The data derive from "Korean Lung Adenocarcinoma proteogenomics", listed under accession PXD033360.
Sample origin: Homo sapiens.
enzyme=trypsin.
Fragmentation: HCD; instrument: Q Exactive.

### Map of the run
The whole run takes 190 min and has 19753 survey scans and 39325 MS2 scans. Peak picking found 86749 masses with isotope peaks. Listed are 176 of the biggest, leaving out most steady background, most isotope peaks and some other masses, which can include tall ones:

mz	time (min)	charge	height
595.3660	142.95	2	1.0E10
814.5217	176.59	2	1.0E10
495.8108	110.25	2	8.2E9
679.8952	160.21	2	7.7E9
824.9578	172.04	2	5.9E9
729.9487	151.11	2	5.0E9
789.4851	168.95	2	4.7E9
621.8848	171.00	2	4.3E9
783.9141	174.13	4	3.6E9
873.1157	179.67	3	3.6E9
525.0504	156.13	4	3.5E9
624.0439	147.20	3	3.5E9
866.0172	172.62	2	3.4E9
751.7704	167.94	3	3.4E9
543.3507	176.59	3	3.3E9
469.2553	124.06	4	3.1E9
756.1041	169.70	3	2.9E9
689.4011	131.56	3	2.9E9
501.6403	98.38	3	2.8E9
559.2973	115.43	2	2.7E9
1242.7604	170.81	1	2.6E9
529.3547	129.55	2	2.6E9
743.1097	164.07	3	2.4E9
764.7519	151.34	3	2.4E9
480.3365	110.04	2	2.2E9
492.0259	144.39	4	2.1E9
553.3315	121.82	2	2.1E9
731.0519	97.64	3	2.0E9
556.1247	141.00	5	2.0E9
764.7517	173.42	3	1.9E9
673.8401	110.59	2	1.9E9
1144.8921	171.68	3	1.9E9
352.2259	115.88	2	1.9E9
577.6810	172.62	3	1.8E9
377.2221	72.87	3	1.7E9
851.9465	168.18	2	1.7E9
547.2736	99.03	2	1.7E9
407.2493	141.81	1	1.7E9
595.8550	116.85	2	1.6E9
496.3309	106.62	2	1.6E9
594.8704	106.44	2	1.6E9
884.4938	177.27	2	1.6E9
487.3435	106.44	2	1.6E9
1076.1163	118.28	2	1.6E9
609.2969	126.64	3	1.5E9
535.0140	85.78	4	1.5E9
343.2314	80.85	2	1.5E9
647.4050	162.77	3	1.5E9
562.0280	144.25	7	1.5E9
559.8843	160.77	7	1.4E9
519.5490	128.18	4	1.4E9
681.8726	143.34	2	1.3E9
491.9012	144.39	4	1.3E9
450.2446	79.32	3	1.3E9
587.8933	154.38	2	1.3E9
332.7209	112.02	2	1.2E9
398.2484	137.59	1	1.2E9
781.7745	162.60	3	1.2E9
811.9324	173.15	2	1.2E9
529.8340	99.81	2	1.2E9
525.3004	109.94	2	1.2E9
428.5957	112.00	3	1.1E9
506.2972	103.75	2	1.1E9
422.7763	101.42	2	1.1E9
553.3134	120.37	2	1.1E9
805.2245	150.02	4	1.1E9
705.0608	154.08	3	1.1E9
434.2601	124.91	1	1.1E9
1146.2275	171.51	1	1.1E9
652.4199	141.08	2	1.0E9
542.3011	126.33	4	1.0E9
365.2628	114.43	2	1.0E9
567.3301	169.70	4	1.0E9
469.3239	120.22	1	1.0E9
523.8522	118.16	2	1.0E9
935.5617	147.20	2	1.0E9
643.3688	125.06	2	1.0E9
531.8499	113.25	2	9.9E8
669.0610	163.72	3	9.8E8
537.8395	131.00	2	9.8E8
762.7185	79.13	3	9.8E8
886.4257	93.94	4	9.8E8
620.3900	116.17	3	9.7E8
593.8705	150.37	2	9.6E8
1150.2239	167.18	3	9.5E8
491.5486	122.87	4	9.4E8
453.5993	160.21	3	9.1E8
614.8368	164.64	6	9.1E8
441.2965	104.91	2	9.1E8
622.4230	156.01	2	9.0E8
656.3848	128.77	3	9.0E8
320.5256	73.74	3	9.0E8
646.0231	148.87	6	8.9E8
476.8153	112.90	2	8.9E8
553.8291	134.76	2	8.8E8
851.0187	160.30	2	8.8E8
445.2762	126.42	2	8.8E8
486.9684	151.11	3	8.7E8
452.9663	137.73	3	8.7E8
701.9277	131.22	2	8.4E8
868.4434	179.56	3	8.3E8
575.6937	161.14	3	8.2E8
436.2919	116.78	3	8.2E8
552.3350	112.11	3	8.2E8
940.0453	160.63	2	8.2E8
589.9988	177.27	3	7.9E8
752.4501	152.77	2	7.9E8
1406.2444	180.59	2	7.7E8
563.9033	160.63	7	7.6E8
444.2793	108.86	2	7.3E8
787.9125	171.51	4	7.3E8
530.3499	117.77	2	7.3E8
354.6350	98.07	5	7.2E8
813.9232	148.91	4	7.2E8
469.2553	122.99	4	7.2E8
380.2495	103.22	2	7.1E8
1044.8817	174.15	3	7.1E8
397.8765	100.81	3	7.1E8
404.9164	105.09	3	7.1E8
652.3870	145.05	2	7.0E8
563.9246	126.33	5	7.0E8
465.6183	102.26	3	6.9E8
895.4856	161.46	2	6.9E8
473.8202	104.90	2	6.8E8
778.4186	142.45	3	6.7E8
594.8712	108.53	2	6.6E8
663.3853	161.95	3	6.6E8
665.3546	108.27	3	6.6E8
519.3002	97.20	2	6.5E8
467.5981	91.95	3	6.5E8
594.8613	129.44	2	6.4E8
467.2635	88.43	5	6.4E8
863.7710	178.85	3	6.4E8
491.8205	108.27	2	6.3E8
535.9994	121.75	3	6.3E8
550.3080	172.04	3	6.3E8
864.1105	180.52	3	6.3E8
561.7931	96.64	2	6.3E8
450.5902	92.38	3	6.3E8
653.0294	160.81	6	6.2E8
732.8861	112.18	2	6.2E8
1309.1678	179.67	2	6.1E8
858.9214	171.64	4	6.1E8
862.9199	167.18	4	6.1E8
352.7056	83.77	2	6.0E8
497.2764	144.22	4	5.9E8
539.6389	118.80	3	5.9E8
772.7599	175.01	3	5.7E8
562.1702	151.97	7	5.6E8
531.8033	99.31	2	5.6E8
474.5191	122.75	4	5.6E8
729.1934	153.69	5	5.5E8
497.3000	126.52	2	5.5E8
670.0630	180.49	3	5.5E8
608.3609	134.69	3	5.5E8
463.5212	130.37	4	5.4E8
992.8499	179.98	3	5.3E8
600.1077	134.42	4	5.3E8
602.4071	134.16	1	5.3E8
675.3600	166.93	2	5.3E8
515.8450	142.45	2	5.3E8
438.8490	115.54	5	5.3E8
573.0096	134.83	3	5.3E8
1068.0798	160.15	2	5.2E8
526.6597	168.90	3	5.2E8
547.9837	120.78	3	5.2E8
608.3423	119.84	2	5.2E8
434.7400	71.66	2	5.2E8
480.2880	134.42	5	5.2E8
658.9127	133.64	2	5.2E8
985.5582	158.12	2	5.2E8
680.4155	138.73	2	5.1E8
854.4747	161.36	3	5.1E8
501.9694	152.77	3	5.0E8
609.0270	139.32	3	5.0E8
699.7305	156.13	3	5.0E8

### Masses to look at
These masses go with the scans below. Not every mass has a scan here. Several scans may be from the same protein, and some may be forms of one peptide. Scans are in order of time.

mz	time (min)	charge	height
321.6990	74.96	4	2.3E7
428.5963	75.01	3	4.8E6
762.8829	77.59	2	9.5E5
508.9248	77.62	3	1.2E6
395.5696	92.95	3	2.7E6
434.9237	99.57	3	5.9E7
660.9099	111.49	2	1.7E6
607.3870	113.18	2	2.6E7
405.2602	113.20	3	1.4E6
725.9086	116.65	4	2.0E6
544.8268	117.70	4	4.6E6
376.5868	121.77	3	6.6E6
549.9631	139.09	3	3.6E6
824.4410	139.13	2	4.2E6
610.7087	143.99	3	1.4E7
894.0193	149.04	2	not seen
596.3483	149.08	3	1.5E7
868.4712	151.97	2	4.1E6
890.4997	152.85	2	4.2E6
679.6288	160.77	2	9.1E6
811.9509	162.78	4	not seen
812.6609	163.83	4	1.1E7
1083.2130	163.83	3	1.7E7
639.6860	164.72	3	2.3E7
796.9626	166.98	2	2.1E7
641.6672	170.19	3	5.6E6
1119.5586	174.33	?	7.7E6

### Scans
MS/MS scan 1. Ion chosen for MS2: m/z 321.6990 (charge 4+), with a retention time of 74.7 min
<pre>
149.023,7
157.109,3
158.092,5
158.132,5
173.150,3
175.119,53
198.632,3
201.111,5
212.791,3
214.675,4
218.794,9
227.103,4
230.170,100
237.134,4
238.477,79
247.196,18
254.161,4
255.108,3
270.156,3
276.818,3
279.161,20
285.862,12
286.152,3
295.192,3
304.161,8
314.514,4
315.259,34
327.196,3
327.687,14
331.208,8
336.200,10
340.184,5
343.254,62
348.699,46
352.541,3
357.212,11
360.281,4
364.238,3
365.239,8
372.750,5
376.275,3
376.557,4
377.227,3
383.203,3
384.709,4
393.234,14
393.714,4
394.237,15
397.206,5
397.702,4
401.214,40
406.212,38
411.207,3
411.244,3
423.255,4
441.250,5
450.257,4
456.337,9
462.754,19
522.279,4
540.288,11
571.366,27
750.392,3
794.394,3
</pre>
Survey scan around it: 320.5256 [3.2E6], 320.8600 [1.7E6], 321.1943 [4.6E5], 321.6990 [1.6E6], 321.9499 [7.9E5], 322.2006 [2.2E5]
Match: (+229.16)-IIDRRPER [0.99]
Peak labels: whole tag = 230.17; y5 3+ = 238.48; b1 = 343.25; y1 = 175.12; y5-NH3 2+ = 348.70; y3 = 401.21; y6-NH3 2+ = 406.21; a1 = 315.26; b3 = 571.37; y4 2+ = 279.16; y7-NH3 2+ = 462.75; y4-NH3 = 540.29; y5 2+ = 357.21; b2 = 456.34; y2 = 304.16; y1-NH3 = 158.09; y3 2+ = 201.11; y7 3+ = 314.51; RP internal = 254.16; PE internal = 227.10; y4-H2O 2+ = 270.16; b4 2+ = 364.24; y1-H2O = 157.11; b5 3+ = 295.19; y6 3+ = 276.82; y2-H2O = 286.15; y3-H2O = 383.20

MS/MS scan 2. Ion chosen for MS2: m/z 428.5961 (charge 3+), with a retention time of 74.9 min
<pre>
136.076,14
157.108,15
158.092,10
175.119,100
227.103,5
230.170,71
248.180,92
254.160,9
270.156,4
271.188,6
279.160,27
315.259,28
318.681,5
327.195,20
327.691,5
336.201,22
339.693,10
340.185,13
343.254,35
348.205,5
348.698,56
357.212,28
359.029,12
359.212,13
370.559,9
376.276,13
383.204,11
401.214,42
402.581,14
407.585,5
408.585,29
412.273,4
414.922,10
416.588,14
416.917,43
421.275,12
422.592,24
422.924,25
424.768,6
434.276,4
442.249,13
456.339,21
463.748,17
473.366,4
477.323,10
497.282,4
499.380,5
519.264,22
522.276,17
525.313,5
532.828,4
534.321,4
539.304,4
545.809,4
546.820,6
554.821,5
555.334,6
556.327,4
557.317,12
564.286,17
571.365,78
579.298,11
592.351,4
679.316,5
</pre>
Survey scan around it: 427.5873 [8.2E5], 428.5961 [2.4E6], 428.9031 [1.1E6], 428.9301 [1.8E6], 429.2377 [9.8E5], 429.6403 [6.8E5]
Same neutral mass as scan 1, in a different charge state and at about the same time. Recurring here: scan 1's b1, b2, b3, y1, y3, y4 2+ and y5 2+.
Match: (+229.16)-IIDRRPER [0.98]
Peak labels: y1 = 175.12; b3 = 571.37; whole tag = 230.17; y5-NH3 2+ = 348.70; y3 = 401.21; b1 = 343.25; y5 2+ = 357.21; a1 = 315.26; y4 2+ = 279.16; prec-NH3 3+ = 422.92; prec-H2O 3+ = 422.59; b2 = 456.34; y1-H2O = 157.11; y4 = 557.32; y3-H2O = 383.20; y1-NH3 = 158.09; RP internal = 254.16; b7 2+ = 555.33; b7-NH3 2+ = 546.82; y5-H2O 2+ = 348.21; PE internal = 227.10; y4-H2O = 539.30; y4-H2O 2+ = 270.16

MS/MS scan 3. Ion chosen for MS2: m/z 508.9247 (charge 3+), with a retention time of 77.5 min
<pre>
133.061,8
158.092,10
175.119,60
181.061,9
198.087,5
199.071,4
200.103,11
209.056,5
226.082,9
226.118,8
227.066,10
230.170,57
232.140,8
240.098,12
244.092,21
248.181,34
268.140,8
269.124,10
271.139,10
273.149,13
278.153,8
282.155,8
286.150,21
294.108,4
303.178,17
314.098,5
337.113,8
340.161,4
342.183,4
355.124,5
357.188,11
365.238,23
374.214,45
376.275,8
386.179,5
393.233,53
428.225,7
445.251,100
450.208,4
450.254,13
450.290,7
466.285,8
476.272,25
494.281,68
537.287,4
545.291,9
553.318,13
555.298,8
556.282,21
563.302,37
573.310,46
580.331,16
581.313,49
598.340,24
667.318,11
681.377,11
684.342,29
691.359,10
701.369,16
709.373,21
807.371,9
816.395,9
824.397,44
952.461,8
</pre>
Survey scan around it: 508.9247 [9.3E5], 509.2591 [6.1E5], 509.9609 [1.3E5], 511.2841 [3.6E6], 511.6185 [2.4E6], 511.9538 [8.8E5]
Match: (+229.16)-YTSQDQQAAQR [0.99]
Peak labels: y4 = 445.25; b2 = 494.28; y1 = 175.12; whole tag = 230.17; b1 = 393.23; b3 = 581.31; y5 = 573.31; y3 = 374.21; b5 = 824.40; b3-H2O = 563.30; y6-NH3 = 684.34; b2-H2O = 476.27; a1 = 365.24; y2-NH3 = 286.15; b4 = 709.37; QD internal = 244.09; y5-NH3 = 556.28; y2 = 303.18; y6 = 701.37; a3 = 553.32; QA internal = 200.10; a4 = 681.38; y3-NH3 = 357.19; y1-NH3 = 158.09; QAA internal = 271.14; b4-H2O = 691.36; y7 = 816.40; b5-NH3 = 807.37; a2 = 466.29; b6 = 952.46; y4-NH3 = 428.23

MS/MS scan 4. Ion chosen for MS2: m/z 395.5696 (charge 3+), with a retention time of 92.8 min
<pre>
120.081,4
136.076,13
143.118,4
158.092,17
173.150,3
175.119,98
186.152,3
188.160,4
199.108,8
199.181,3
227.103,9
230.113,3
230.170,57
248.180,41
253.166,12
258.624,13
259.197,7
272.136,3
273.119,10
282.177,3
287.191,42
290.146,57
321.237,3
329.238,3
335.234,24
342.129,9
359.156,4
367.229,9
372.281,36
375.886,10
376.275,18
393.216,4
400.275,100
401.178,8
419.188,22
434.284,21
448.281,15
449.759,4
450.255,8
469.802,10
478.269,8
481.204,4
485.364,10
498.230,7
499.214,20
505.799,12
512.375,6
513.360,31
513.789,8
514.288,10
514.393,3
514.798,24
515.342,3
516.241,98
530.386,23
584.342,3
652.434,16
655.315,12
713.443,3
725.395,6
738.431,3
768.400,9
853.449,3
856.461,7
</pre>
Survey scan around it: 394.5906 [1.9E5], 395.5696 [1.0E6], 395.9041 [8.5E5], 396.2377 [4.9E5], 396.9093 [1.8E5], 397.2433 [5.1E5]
Match: (+229.16)-GLLRPEDR [0.99]
Peak labels: b2 = 400.28; y1 = 175.12; y4 = 516.24; y2 = 290.15; whole tag = 230.17; b1 = 287.19; a2 = 372.28; b3 = 513.36; b4 2+ = 335.23; y3 = 419.19; y4-NH3 = 499.21; y1-NH3 = 158.09; b4-NH3 = 652.43; b6 2+ = 448.28; y4 2+ = 258.62; b7 2+ = 505.80; y5-NH3 = 655.32; a3 = 485.36; y2-NH3 = 273.12; y6-NH3 = 768.40; PE internal = 227.10; PED internal = 342.13; y3-H2O = 401.18; PE-CO internal = 199.11; y4-H2O = 498.23; a1 = 259.20; y7 2+ = 449.76; y6 2+ = 393.22; y2-H2O = 272.14

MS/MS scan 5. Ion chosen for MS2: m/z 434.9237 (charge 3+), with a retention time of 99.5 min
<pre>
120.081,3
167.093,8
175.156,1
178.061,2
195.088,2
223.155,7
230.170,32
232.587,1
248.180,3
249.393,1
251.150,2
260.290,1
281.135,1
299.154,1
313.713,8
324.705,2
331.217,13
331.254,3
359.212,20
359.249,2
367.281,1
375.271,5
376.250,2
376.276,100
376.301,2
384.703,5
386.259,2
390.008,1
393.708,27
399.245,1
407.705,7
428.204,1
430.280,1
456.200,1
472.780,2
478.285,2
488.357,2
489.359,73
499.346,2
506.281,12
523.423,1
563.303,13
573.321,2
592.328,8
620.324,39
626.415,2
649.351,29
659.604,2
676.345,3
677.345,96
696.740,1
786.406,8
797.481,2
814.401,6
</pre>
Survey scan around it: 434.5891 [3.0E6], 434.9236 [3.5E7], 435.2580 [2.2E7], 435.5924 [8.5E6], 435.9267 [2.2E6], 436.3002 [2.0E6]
Match: (+229.16)-EFGGGHIK(+229.16) [0.99]
Peak labels: y1 = 376.28; b5 = 677.35; y2 = 489.36; b4 = 620.32; whole tag = 230.17; a5 = 649.35; b1 = 359.21; b3 = 563.30; a1 = 331.22; b2 = 506.28; a6 = 786.41; y3 2+ = 313.71; GH-CO internal = 167.09; a4 = 592.33; b6 2+ = 407.71; HI-CO internal = 223.16; b6 = 814.40; imm. F = 120.08; GH internal = 195.09; y1-NH3 = 359.25; a2 = 478.29; y6 = 797.48; y3 = 626.42; y7 2+ = 472.78; HI internal = 251.15; y6 2+ = 399.25

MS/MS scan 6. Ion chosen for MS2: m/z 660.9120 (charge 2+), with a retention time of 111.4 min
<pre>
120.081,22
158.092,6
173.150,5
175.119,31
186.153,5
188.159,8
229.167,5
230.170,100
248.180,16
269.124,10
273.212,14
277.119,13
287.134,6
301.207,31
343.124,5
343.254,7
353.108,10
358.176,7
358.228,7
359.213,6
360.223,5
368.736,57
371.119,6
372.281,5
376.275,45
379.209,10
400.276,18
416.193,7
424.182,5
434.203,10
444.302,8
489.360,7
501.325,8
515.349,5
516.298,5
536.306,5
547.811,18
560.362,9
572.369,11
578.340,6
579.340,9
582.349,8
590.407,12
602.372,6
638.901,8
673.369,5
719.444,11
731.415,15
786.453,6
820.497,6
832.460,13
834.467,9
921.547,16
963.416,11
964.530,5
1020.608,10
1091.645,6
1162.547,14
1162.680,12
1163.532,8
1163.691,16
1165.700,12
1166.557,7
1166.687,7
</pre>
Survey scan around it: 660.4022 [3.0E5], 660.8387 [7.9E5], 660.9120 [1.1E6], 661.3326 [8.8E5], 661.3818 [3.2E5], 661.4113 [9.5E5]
Match: (+229.16)-AVTTETIK(+229.16) [0.99]
Peak labels: whole tag = 230.17; y1 = 376.28; b1 = 301.21; b2 = 400.28; y6 = 921.55; b5 = 731.42; a1 = 273.21; b6 = 832.46; y3 = 590.41; y4 = 719.44; y7 = 1020.61; b3 = 501.33; y2 = 489.36; y5 = 820.50; b4 = 602.37; a2 = 372.28

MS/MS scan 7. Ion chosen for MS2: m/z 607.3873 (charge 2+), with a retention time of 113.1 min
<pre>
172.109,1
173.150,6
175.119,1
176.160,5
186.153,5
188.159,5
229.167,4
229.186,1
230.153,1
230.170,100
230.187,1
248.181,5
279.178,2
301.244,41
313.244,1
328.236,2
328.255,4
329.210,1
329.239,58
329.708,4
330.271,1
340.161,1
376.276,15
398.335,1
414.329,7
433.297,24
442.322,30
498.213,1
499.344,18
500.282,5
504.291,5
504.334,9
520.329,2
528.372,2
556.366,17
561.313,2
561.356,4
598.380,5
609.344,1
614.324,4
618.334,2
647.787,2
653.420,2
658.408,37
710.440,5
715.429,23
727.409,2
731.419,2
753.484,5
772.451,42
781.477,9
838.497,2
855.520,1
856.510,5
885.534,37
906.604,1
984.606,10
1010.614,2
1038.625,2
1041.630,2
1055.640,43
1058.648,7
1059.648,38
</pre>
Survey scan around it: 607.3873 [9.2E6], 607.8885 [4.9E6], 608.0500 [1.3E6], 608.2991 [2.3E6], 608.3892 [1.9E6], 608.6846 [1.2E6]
Match: (+229.16)-VLGPNQK(+229.16) [0.85]
Peak labels: whole tag = 230.17; b1 = 329.24; y5 = 772.45; a1 = 301.24; y6 = 885.53; b2 = 442.32; y4 = 715.43; b3 = 499.34; y1 = 376.28; y2 = 504.33; a2 = 414.33; b5 = 710.44; prec-H2O 2+ = 598.38; b6 = 838.50; PNQ internal = 340.16

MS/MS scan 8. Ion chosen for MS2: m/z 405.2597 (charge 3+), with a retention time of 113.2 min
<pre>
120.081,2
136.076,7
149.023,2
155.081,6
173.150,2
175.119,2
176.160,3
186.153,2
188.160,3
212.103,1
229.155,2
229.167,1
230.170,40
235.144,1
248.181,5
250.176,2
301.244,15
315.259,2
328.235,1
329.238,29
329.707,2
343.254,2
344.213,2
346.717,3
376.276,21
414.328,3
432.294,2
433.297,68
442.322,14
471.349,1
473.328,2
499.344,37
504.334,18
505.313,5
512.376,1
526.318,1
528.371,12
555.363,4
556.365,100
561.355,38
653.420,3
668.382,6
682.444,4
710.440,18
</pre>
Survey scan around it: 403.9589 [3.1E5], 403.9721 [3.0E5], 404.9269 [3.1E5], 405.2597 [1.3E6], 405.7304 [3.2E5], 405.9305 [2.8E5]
Same neutral mass as scan 7, at another charge and at about the same time. Recurring here: scan 7's b1, b2, b3, b5, y1 and y2.
Match: (+229.16)-VLGPNQK(+229.16) [0.95]
Peak labels: whole tag = 230.17; b3 = 499.34; b1 = 329.24; y1 = 376.28; y2 = 504.33; b5 = 710.44; a1 = 301.24; b2 = 442.32; a5 = 682.44; a2 = 414.33; a3 = 471.35

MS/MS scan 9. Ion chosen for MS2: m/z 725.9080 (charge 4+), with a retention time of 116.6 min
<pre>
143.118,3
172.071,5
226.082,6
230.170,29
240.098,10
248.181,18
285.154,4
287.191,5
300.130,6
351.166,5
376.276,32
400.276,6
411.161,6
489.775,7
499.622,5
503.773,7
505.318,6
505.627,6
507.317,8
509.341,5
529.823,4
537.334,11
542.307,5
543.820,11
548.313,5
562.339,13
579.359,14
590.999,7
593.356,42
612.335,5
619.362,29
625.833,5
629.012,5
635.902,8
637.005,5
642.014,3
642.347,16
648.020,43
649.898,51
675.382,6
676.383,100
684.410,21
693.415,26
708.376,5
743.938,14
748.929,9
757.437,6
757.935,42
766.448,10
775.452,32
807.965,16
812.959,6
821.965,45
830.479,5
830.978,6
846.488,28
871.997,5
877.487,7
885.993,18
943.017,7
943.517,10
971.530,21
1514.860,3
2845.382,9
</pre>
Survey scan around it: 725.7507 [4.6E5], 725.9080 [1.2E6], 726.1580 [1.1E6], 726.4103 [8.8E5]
Match: (+229.16)-GLHPRPQAVLSEQQNGLAVGGGEK(+229.16) [0.99]
Peak labels: y5 = 676.38; b10 2+ = 649.90; b13 2+ = 821.97; b16 3+ = 648.02; b9 2+ = 593.36; b12 2+ = 757.94; y1 = 376.28; y6 = 775.45; y4 = 619.36; whole tag = 230.17; y7 = 846.49; b11 2+ = 693.42; b16 2+ = 971.53; b11-H2O 2+ = 684.41; b14 2+ = 885.99; y3 = 562.34; b3 = 537.33; b8 2+ = 543.82; y17 2+ = 943.52; b12-H2O 2+ = 748.93; b14 3+ = 591.00; b15 2+ = 943.02; b14-NH3 2+ = 877.49; y2 = 505.32; b12 3+ = 505.63; b2 = 400.28; b13-H2O 2+ = 812.96; QNG internal = 300.13; y6-H2O = 757.44; NG internal = 172.07; a3 = 509.34; b15 3+ = 629.01; b13 3+ = 548.31; b1 = 287.19; NGL internal = 285.15; b12 = 1514.86

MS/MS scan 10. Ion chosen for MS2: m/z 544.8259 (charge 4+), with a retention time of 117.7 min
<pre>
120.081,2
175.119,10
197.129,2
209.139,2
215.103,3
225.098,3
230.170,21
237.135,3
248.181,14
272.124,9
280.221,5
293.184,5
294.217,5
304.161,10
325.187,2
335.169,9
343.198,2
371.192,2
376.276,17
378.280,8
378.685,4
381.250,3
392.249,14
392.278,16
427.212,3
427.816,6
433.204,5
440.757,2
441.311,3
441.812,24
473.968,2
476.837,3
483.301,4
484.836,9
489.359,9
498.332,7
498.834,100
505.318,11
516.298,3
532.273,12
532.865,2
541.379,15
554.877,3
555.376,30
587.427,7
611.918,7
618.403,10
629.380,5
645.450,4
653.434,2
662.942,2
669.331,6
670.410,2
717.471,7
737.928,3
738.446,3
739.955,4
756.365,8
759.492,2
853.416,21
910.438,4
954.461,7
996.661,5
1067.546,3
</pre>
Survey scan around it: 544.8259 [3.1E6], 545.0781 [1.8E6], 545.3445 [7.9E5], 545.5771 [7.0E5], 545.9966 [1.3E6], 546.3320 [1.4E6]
Match: (+229.16)-K(+229.16)PVVNIITPSHVEER [0.99]
Peak labels: b5 2+ = 498.83; b6 2+ = 555.38; b4 2+ = 441.81; whole tag = 230.17; y7 = 853.42; b3 2+ = 392.28; y4 = 532.27; y2 = 304.16; y1 = 175.12; y5 2+ = 335.17; y6 = 756.37; y8 = 954.46; b1 = 587.43; b7 2+ = 611.92; y5 = 669.33; b1 2+ = 294.22; y3 = 433.20; b5 = 996.66; y6 2+ = 378.69; SH internal = 225.10; y7 2+ = 427.21; y9 = 1067.55; HV internal = 237.14; PV internal = 197.13; b8-H2O 2+ = 653.43; HV-CO internal = 209.14

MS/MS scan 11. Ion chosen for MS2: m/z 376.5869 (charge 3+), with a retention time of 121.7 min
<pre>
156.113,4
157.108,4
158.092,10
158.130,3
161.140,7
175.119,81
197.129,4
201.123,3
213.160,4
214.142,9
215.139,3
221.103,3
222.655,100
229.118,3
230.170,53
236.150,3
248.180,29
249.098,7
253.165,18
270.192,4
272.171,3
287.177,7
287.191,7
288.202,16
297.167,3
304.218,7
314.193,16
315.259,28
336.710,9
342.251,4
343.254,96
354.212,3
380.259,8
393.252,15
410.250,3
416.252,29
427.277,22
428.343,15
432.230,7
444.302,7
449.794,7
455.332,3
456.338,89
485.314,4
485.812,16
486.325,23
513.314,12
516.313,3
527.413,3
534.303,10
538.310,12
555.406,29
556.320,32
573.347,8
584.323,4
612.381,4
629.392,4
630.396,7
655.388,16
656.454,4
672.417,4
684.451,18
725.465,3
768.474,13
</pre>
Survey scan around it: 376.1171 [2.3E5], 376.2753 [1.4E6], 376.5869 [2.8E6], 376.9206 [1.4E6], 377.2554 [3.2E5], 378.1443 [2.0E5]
Match: (+229.16)-LIVELRR [0.99]
Peak labels: y3 2+ = 222.66; b1 = 343.25; b2 = 456.34; y1 = 175.12; whole tag = 230.17; y4-NH3 = 556.32; b3 = 555.41; a1 = 315.26; y3-NH3 = 427.28; b4 = 684.45; y5-NH3 = 655.39; y2-NH3 = 314.19; a2 = 428.34; y6 2+ = 393.25; y6-NH3 = 768.47; y1-NH3 = 158.09; y5 2+ = 336.71; y3-NH3 2+ = 214.14; y4 = 573.35; y3 = 444.30; y4 2+ = 287.18; a4 = 656.45; y1-H2O = 157.11; LR internal = 270.19; y5 = 672.42; IV internal = 213.16; a3 = 527.41; VE internal = 229.12; VE-CO internal = 201.12

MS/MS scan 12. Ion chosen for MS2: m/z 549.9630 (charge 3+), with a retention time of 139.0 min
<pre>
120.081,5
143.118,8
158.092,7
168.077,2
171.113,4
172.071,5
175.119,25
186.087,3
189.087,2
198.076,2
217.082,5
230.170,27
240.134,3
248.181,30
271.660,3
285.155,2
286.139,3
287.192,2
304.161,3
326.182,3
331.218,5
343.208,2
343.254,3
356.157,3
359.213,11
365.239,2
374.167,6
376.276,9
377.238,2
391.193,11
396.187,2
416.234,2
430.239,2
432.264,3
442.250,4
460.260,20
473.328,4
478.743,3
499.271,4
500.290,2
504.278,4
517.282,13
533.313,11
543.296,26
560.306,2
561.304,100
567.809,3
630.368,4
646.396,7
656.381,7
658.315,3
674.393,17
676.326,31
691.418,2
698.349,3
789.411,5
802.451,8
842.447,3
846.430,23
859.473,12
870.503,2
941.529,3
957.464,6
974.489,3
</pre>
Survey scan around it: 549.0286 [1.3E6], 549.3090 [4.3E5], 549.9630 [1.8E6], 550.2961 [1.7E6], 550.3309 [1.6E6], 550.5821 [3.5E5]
Match: (+229.16)-ETTIQGLDGLSER [0.99]
Peak labels: b3 = 561.30; y6 = 676.33; whole tag = 230.17; b3-H2O = 543.30; y1 = 175.12; y8 = 846.43; b2 = 460.26; b4 = 674.39; b6 = 859.47; b1 = 359.21; a3 = 533.31; y3 = 391.19; b5 = 802.45; GL-CO internal = 143.12; a4 = 646.40; y1-NH3 = 158.09; b4-H2O = 656.38; y3-NH3 = 374.17; y9-NH3 = 957.46; y7 = 789.41; SE internal = 217.08; a1 = 331.22; b2-H2O = 442.25; y4 = 504.28; GL internal = 171.11; a2 = 432.26; y9 = 974.49; GLD internal = 286.14; y2 = 304.16; QG internal = 186.09; y6-H2O = 658.32; y9-H2O 2+ = 478.74; b6-NH3 = 842.45; SE-CO internal = 189.09

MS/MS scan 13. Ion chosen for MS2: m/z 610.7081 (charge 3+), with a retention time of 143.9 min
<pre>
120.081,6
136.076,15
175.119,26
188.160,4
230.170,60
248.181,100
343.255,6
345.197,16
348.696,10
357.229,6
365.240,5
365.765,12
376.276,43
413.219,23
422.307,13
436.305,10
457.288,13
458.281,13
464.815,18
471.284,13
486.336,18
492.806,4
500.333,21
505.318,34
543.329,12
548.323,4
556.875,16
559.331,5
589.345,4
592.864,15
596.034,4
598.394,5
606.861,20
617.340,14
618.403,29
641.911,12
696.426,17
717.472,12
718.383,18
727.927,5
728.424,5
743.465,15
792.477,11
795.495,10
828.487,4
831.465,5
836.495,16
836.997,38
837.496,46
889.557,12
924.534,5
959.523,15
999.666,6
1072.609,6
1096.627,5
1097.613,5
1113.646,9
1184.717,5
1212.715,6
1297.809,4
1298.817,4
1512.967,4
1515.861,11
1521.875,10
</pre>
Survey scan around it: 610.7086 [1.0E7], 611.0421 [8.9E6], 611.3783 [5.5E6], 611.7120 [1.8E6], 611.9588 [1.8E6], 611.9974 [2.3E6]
Match: (+229.16)-DLVRVEATVIEK(+229.16) [0.99]
Peak labels: whole tag = 230.17; y1 = 376.28; y2 = 505.32; y3 = 618.40; b9 2+ = 606.86; b4-NH3 = 696.43; b1 = 345.20; y11 2+ = 743.47; b6 2+ = 471.28; b2 = 458.28; y4 = 717.47; y6 = 889.56; b5-NH3 = 795.50; b8 = 1113.65; b9 = 1212.72; b4 2+ = 357.23; y8 2+ = 559.33; b6-NH3 = 924.53; b8-NH3 = 1096.63; b11 2+ M+1 = 728.42; b11 2+ = 727.93; a9 = 1184.72; b8-H2O 2+ = 548.32

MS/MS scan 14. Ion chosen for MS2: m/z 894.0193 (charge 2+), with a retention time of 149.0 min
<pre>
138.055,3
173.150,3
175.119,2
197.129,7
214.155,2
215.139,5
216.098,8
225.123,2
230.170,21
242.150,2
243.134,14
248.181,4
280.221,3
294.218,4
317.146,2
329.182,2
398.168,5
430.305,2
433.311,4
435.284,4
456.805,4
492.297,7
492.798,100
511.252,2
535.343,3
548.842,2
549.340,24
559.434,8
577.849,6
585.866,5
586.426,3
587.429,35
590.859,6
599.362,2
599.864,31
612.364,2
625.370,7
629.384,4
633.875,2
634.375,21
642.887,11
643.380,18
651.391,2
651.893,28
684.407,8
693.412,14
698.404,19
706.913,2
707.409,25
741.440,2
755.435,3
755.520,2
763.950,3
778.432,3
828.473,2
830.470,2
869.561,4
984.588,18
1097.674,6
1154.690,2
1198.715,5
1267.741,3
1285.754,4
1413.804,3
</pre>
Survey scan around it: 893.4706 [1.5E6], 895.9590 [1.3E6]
Match: (+229.16)-K(+229.16)PANDITSQLEI [0.99]
Peak labels: b1 = 587.43; b7 2+ = 599.86; b9 2+ = 707.41; b6 2+ = 549.34; whole tag = 230.17; b8-H2O 2+ = 634.38; b9-H2O 2+ = 698.40; b5 = 984.59; b8 2+ = 643.38; y2-H2O = 243.13; a1 = 559.43; SQ internal = 216.10; IT-H2O internal = 197.13; b7-H2O 2+ = 590.86; b6 = 1097.67; PAND internal = 398.17; IT internal = 215.14; b7 = 1198.72; b4 = 869.56; b8 = 1285.75; b8-H2O = 1267.74; b10 2+ = 763.95; b9 = 1413.80; b10-NH3 2+ = 755.44; SQL internal = 329.18; QL-CO internal = 214.16; TSQ internal = 317.15; b11 2+ = 828.47; PANDI internal = 511.25; b3 = 755.52; QL internal = 242.15

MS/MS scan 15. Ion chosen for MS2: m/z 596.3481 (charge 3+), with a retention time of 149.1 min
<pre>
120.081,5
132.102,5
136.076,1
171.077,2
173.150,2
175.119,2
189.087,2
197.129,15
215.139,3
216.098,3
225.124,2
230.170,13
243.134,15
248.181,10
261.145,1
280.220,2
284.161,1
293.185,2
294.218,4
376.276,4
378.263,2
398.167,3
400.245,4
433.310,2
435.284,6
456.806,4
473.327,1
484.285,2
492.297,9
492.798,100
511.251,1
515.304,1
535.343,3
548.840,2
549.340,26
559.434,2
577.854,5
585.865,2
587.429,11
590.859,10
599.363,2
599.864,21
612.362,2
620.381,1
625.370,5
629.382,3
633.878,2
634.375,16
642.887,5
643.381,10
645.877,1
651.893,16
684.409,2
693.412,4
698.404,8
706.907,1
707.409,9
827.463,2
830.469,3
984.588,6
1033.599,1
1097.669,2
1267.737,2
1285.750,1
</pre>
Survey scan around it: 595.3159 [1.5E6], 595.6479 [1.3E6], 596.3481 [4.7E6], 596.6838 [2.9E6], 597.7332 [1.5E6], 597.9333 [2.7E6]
The same neutral mass as scan 14, in a different charge state and at about the same time. Shared peaks include that scan's b1, b5, b6, b6 2+, b7 2+, b8, b8 2+ and b9 2+.
Match: (+229.16)-K(+229.16)PANDITSQLEI [0.99]
Peak labels: b5 2+ = 492.80; b6 2+ = 549.34; b7 2+ = 599.86; b8-H2O 2+ = 634.38; IT-H2O internal = 197.13; y2-H2O = 243.13; whole tag = 230.17; b1 = 587.43; b8 2+ = 643.38; b7-H2O 2+ = 590.86; b9 2+ = 707.41; b9-H2O 2+ = 698.40; b5 = 984.59; b4 2+ = 435.28; y1 = 132.10; b1 2+ = 294.22; IT internal = 215.14; SQ internal = 216.10; PAND internal = 398.17; a1 = 559.43; b3 2+ = 378.26; b6 = 1097.67; b8-H2O = 1267.74; TS-H2O internal = 171.08; TS internal = 189.09; PANDI internal = 511.25; b8 = 1285.75; y2 = 261.15

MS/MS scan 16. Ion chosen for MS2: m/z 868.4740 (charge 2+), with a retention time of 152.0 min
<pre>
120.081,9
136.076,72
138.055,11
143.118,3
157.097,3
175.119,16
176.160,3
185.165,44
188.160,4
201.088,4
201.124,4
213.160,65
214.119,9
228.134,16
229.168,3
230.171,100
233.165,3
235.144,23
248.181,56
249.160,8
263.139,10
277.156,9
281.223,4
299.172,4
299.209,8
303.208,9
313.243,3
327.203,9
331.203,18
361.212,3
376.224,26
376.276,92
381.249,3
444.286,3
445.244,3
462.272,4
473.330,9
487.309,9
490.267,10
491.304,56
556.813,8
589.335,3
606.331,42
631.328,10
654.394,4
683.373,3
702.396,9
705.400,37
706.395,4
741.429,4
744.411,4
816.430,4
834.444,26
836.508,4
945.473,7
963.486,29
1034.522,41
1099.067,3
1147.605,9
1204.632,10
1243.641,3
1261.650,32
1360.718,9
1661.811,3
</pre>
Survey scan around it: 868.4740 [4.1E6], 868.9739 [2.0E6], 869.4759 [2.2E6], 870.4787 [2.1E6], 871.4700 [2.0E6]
Match: VLYVGGLAEEVDDK(+229.16) [0.90]
Peak labels: whole tag = 230.17; y1 = 376.28; imm. Y = 136.08; b2 = 213.16; y2 = 491.30; a2 = 185.17; y3 = 606.33; y7 = 1034.52; y4 = 705.40; y10 = 1261.65; y6 = 963.49; y5 = 834.44; b3 = 376.22; YV-CO internal = 235.14; GGL internal = 228.13; y10 2+ = 631.33; y9 = 1204.63; YV internal = 263.14; LY internal = 277.16; VGG internal = 214.12; y11 = 1360.72; y8 = 1147.61; VGGL internal = 327.20; LY-CO internal = 249.16; y6-H2O = 945.47; y5-H2O = 816.43; GGLA internal = 299.17; AE internal = 201.09; VG internal = 157.10; y10-H2O = 1243.64; b6 = 589.34

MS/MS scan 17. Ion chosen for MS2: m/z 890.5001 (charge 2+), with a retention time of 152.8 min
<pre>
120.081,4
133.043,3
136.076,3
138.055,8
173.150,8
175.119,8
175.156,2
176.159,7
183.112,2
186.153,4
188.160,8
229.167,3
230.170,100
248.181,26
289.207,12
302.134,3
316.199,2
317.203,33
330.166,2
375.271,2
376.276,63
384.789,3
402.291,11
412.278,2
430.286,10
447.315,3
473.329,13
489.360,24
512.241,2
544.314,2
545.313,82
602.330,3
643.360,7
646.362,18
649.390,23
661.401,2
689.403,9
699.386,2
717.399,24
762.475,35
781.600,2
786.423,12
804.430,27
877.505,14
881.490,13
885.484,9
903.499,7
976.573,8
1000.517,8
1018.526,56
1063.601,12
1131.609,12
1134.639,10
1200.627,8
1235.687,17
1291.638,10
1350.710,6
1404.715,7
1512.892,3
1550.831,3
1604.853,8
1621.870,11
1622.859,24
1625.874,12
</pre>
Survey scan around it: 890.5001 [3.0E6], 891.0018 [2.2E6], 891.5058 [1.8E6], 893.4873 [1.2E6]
Match: (+229.16)-SLDTASVDLC(+57.02)IK(+229.16) [0.99]
Peak labels: whole tag = 230.17; b3 = 545.31; y1 = 376.28; b8 = 1018.53; y4 = 762.48; b1 = 317.20; b6 = 804.43; b5 = 717.40; y2 = 489.36; y3 = 649.39; b4 = 646.36; y9 = 1235.69; y5 = 877.51; prec-H2O 2+ = 881.49; b6-H2O = 786.42; a1 = 289.21; b9 = 1131.61; y7 = 1063.60; a2 = 402.29; b10 = 1291.64; b2 = 430.29; y8 = 1134.64; b7-H2O = 885.48; a5 = 689.40; y6 = 976.57; b8-H2O = 1000.52; b7 = 903.50; b11 = 1404.72; y10 = 1350.71; imm. C(cam) = 133.04; SVD internal = 302.13; LDT internal = 330.17; b5-H2O = 699.39; b2-H2O = 412.28

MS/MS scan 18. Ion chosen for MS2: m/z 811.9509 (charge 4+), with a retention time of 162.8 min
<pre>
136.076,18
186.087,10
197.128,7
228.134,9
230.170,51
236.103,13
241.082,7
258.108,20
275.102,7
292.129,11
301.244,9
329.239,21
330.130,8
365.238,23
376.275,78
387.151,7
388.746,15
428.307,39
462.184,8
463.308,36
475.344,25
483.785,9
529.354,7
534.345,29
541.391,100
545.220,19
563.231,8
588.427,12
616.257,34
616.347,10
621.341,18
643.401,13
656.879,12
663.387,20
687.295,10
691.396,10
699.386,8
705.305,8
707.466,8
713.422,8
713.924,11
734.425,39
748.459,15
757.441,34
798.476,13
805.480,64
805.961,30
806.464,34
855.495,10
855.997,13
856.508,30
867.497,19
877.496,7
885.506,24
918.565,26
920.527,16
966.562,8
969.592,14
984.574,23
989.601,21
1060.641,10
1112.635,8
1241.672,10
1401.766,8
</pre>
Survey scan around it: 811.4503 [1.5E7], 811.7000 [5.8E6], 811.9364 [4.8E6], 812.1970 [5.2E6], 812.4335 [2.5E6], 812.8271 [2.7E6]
Match: unknown

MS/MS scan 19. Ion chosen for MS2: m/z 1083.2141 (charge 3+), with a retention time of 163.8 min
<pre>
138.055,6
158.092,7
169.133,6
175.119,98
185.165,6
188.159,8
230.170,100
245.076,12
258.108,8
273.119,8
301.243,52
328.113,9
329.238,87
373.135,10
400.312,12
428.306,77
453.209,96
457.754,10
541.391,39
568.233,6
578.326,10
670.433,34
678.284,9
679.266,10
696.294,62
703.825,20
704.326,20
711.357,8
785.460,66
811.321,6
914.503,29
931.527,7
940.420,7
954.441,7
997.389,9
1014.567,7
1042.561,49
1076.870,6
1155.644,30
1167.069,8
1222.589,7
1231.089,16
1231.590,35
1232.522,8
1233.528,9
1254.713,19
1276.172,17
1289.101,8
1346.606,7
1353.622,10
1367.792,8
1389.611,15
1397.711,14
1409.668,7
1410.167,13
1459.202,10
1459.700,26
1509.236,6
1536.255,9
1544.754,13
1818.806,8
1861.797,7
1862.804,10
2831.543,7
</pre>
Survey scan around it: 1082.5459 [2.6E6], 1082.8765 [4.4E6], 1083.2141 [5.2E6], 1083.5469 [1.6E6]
Match: (+229.16)-VVIEDEQLVLGASQ(+0.98)EPVGRWDQDYDR via the M+1 peak [0.85] / (+229.16)-VVIEDEQLVLGASQEPVGRWDQDYDR via the M+2 peak [0.05]
The 1 Da shift has two readings: isotope or deamidation.
Peak labels, assuming the first: whole tag = 230.17; y1 = 175.12; y3 = 453.21; b1 = 329.24; b2 = 428.31; b5 = 785.46; y5 = 696.29; a1 = 301.24; b7 = 1042.56; b3 = 541.39; y21 2+ = 1231.59; b4 = 670.43; b8 = 1155.64; b6 = 914.50; y25 2+ = 1459.70; y11 2+ M+1 = 704.33; y11 2+ = 703.83; b9 = 1254.71; b21 2+ = 1276.17; y11-NH3 = 1389.61; b23 2+ = 1397.71; y24 2+ = 1410.17; ED internal = 245.08; a2 = 400.31; y5-NH3 = 679.27; y23 2+ = 1353.62; y16-NH3 = 1862.80; DEQ internal = 373.14; y5-H2O = 678.28; b10 = 1367.79; EQ internal = 258.11; PVGRWD internal = 711.36; y22 2+ = 1289.10; y2-NH3 = 273.12; y20 2+ = 1167.07; y16-H2O = 1861.80; y1-NH3 = 158.09; y16 2+ = 940.42; a7 = 1014.57; y4 = 568.23; y6 = 811.32; prec-H2O 3+ = 1076.87

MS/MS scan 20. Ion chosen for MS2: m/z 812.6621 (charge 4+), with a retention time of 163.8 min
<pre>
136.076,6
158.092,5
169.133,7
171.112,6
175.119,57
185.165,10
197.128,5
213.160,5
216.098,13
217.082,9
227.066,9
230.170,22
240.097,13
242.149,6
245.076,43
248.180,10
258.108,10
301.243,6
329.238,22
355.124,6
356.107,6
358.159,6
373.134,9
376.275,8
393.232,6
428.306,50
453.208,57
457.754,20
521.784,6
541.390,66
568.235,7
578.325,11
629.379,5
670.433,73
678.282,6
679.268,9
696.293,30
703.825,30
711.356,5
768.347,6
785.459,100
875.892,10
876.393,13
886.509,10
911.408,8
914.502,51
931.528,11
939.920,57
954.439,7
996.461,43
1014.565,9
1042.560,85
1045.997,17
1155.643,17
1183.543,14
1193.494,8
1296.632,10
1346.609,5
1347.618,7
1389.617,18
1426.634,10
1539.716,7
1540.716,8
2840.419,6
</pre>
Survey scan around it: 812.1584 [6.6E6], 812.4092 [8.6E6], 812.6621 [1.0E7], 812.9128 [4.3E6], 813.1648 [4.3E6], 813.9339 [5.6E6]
Match: (+229.16)-VVIEDEQLVLGASQEPVGRWDQDYDR via the M+2 peak [0.99]
Peak labels: b5 = 785.46; b7 = 1042.56; b4 = 670.43; b3 = 541.39; y16 2+ = 939.92; y1 = 175.12; y3 = 453.21; b6 = 914.50; b2 = 428.31; ED internal = 245.08; y17 2+ = 996.46; y11 2+ = 703.83; y5 = 696.29; whole tag = 230.17; b1 = 329.24; y11-NH3 = 1389.62; b8 = 1155.64; y18 2+ = 1046.00; EQ-H2O internal = 240.10; y14 2+ M+1 = 876.39; SQ internal = 216.10; VI-CO internal = 185.17; EQ internal = 258.11; a6 = 886.51; y14 2+ = 875.89; ED-H2O internal = 227.07; a7 = 1014.57; DEQ internal = 373.13; ED-CO internal = 217.08; y5-NH3 = 679.27; y9-NH3 = 1193.49; y15 2+ = 911.41; PV-CO internal = 169.13; y4 = 568.24; LG internal = 171.11; DEQ-H2O internal = 355.12; imm. Y = 136.08; QL internal = 242.15; y12 2+ = 768.35; a1 = 301.24; IED internal = 358.16; y5-H2O = 678.28; PVGRWD internal = 711.36; PV internal = 197.13; VI internal = 213.16; y1-NH3 = 158.09

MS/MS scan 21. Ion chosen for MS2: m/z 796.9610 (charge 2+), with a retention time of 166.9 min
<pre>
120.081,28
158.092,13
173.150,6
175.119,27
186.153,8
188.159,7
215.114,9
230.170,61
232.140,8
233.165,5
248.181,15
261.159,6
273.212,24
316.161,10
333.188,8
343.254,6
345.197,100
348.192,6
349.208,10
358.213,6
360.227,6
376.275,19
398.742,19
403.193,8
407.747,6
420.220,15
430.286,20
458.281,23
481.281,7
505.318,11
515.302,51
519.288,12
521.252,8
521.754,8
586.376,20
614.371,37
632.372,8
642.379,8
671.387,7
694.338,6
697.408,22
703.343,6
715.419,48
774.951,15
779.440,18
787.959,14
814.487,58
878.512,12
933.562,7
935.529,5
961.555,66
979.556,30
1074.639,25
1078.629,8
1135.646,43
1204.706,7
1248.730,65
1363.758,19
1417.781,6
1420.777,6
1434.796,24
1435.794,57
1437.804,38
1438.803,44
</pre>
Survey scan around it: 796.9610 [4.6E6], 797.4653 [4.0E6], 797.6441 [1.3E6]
Match: (+229.16)-DLGVTVFIVSTGR [0.99]
Peak labels: b1 = 345.20; b7 = 961.56; y12 = 1248.73; whole tag = 230.17; b6 = 814.49; b3 = 515.30; b5 = 715.42; y11 = 1135.65; b4 = 614.37; y9 = 979.56; imm. F = 120.08; y1 = 175.12; b8 = 1074.64; b2 = 458.28; b5-H2O = 697.41; a2 = 430.29; a4 = 586.38; y7 = 779.44; y4 = 420.22; prec-H2O 2+ = 787.96; y1-NH3 = 158.09; y5 = 519.29; y8 = 878.51; y3-NH3 = 316.16; y2-NH3 = 215.11; y6 = 632.37; y10 = 1078.63; y4-NH3 = 403.19; y2 = 232.14; y3 = 333.19; a7 = 933.56; y9-H2O 2+ = 481.28; TVF internal = 348.19; VFI internal = 360.23; FI internal = 261.16; FI-CO internal = 233.17

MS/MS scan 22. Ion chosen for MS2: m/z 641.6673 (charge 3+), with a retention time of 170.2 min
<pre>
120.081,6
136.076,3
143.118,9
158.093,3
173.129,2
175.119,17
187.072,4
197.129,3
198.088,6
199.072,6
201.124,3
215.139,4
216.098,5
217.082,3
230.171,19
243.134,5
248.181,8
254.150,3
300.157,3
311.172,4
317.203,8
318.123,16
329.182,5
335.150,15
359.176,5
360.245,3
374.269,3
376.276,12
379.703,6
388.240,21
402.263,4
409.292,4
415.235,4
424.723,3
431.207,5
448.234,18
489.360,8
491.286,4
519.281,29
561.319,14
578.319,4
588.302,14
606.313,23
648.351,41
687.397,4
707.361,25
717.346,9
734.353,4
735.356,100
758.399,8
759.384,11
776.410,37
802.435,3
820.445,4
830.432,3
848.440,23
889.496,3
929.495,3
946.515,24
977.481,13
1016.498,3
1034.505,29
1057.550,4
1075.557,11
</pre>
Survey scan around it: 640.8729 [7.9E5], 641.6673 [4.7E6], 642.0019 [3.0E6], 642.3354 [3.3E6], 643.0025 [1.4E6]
Match: (+229.16)-SAMSEIEGIQSLIC(+57.02)R [0.99]
Peak labels: b5 = 735.36; y5 = 648.35; y6 = 776.41; b8 = 1034.51; b3 = 519.28; a5 = 707.36; y8 = 946.52; b4 = 606.31; b6 = 848.44; b2 = 388.24; whole tag = 230.17; y3 = 448.23; y1 = 175.12; y2-NH3 = 318.12; y2 = 335.15; b4-H2O = 588.30; y4 = 561.32; b7 = 977.48; y6-NH3 = 759.38; y9 = 1075.56; b5-H2O = 717.35; b1 = 317.20; y6-H2O = 758.40; y6-H2O 2+ = 379.70; SE-H2O internal = 199.07; QS-H2O internal = 198.09; EI internal = 243.13; QS internal = 216.10; IQS internal = 329.18; y3-NH3 = 431.21; y9-H2O = 1057.55; a6 = 820.45; EG internal = 187.07; a3 = 491.29; EI-CO internal = 215.14; a4 = 578.32; IQS-H2O internal = 311.17; y7 = 889.50; y1-NH3 = 158.09; a2 = 360.25; y8-NH3 = 929.50; IEG internal = 300.16; SE internal = 217.08; b8-H2O = 1016.50; b6-H2O = 830.43; SL internal = 201.12; SL-CO internal = 173.13

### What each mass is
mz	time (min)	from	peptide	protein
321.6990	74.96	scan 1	(+229.16)-IIDRRPER	SERBP1
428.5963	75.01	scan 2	(+229.16)-IIDRRPER	SERBP1
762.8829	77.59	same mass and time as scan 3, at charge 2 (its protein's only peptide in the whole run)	(+229.16)-YTSQDQQAAQR	GIMAP2 (rests on one peptide)
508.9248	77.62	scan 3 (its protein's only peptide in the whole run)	(+229.16)-YTSQDQQAAQR	GIMAP2 (rests on one peptide)
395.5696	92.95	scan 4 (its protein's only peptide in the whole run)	(+229.16)-GLLRPEDR	TBC1D20 (rests on one peptide)
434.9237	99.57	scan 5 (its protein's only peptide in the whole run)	(+229.16)-EFGGGHIK(+229.16)	TWF2 (or a close relative) (rests on one peptide)
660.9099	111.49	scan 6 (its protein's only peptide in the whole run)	(+229.16)-AVTTETIK(+229.16)	NDNF (rests on one peptide)
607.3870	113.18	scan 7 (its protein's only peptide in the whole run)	(+229.16)-VLGPNQK(+229.16)	MTMR10 (rests on one peptide)
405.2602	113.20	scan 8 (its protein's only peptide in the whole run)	(+229.16)-VLGPNQK(+229.16)	MTMR10 (rests on one peptide)
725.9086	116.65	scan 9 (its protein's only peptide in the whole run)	(+229.16)-GLHPRPQAVLSEQQNGLAVGGGEK(+229.16)	SLC38A10 (rests on one peptide)
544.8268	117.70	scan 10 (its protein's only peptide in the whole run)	(+229.16)-K(+229.16)PVVNIITPSHVEER	KYNU (rests on one peptide)
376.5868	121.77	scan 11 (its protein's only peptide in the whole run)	(+229.16)-LIVELRR	SIGMAR1 (rests on one peptide)
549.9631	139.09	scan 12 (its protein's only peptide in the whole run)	(+229.16)-ETTIQGLDGLSER	ALDOB (rests on one peptide)
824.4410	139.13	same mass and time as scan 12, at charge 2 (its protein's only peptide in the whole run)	(+229.16)-ETTIQGLDGLSER	ALDOB (rests on one peptide)
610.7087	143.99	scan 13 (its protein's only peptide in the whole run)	(+229.16)-DLVRVEATVIEK(+229.16)	MRPL21 (rests on one peptide)
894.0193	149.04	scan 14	(+229.16)-K(+229.16)PANDITSQLEI	SERBP1 (or a close relative)
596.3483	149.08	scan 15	(+229.16)-K(+229.16)PANDITSQLEI	SERBP1 (or a close relative)
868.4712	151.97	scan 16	VLYVGGLAEEVDDK(+229.16)	PPIE
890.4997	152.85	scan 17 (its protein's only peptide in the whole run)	(+229.16)-SLDTASVDLC(+57.02)IK(+229.16)	TMLHE (rests on one peptide)
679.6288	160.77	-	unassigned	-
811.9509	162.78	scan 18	unassigned	-
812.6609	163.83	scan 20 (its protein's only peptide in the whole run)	(+229.16)-VVIEDEQLVLGASQEPVGRWDQDYDR via the M+2 peak	TWF2 (rests on one peptide)
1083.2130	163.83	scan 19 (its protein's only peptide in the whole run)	(+229.16)-VVIEDEQLVLGASQ(+0.98)EPVGRWDQDYDR via the M+1 peak	TWF2 (rests on one peptide)
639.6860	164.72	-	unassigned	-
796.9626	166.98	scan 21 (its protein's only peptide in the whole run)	(+229.16)-DLGVTVFIVSTGR	VWA1 (rests on one peptide)
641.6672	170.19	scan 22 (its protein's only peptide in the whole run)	(+229.16)-SAMSEIEGIQSLIC(+57.02)R	ARHGEF18 (rests on one peptide)
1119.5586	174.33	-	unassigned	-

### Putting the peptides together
- Scans 1, 2, 14 and 15: 2 peptides of SERPINE1 mRNA-binding protein 1 (SERBP1, Q8NC51). These scans cover residues 123-130 and 346-357 of its 408 residues. 1 of the peptides could also come from a close relative.
- Scans 5, 19 and 20: 2 peptides of Twinfilin-2 (TWF2, Q6IBS0). These scans cover residues 30-55 and 111-118 of its 349 residues. 1 of the peptides could also come from a close relative.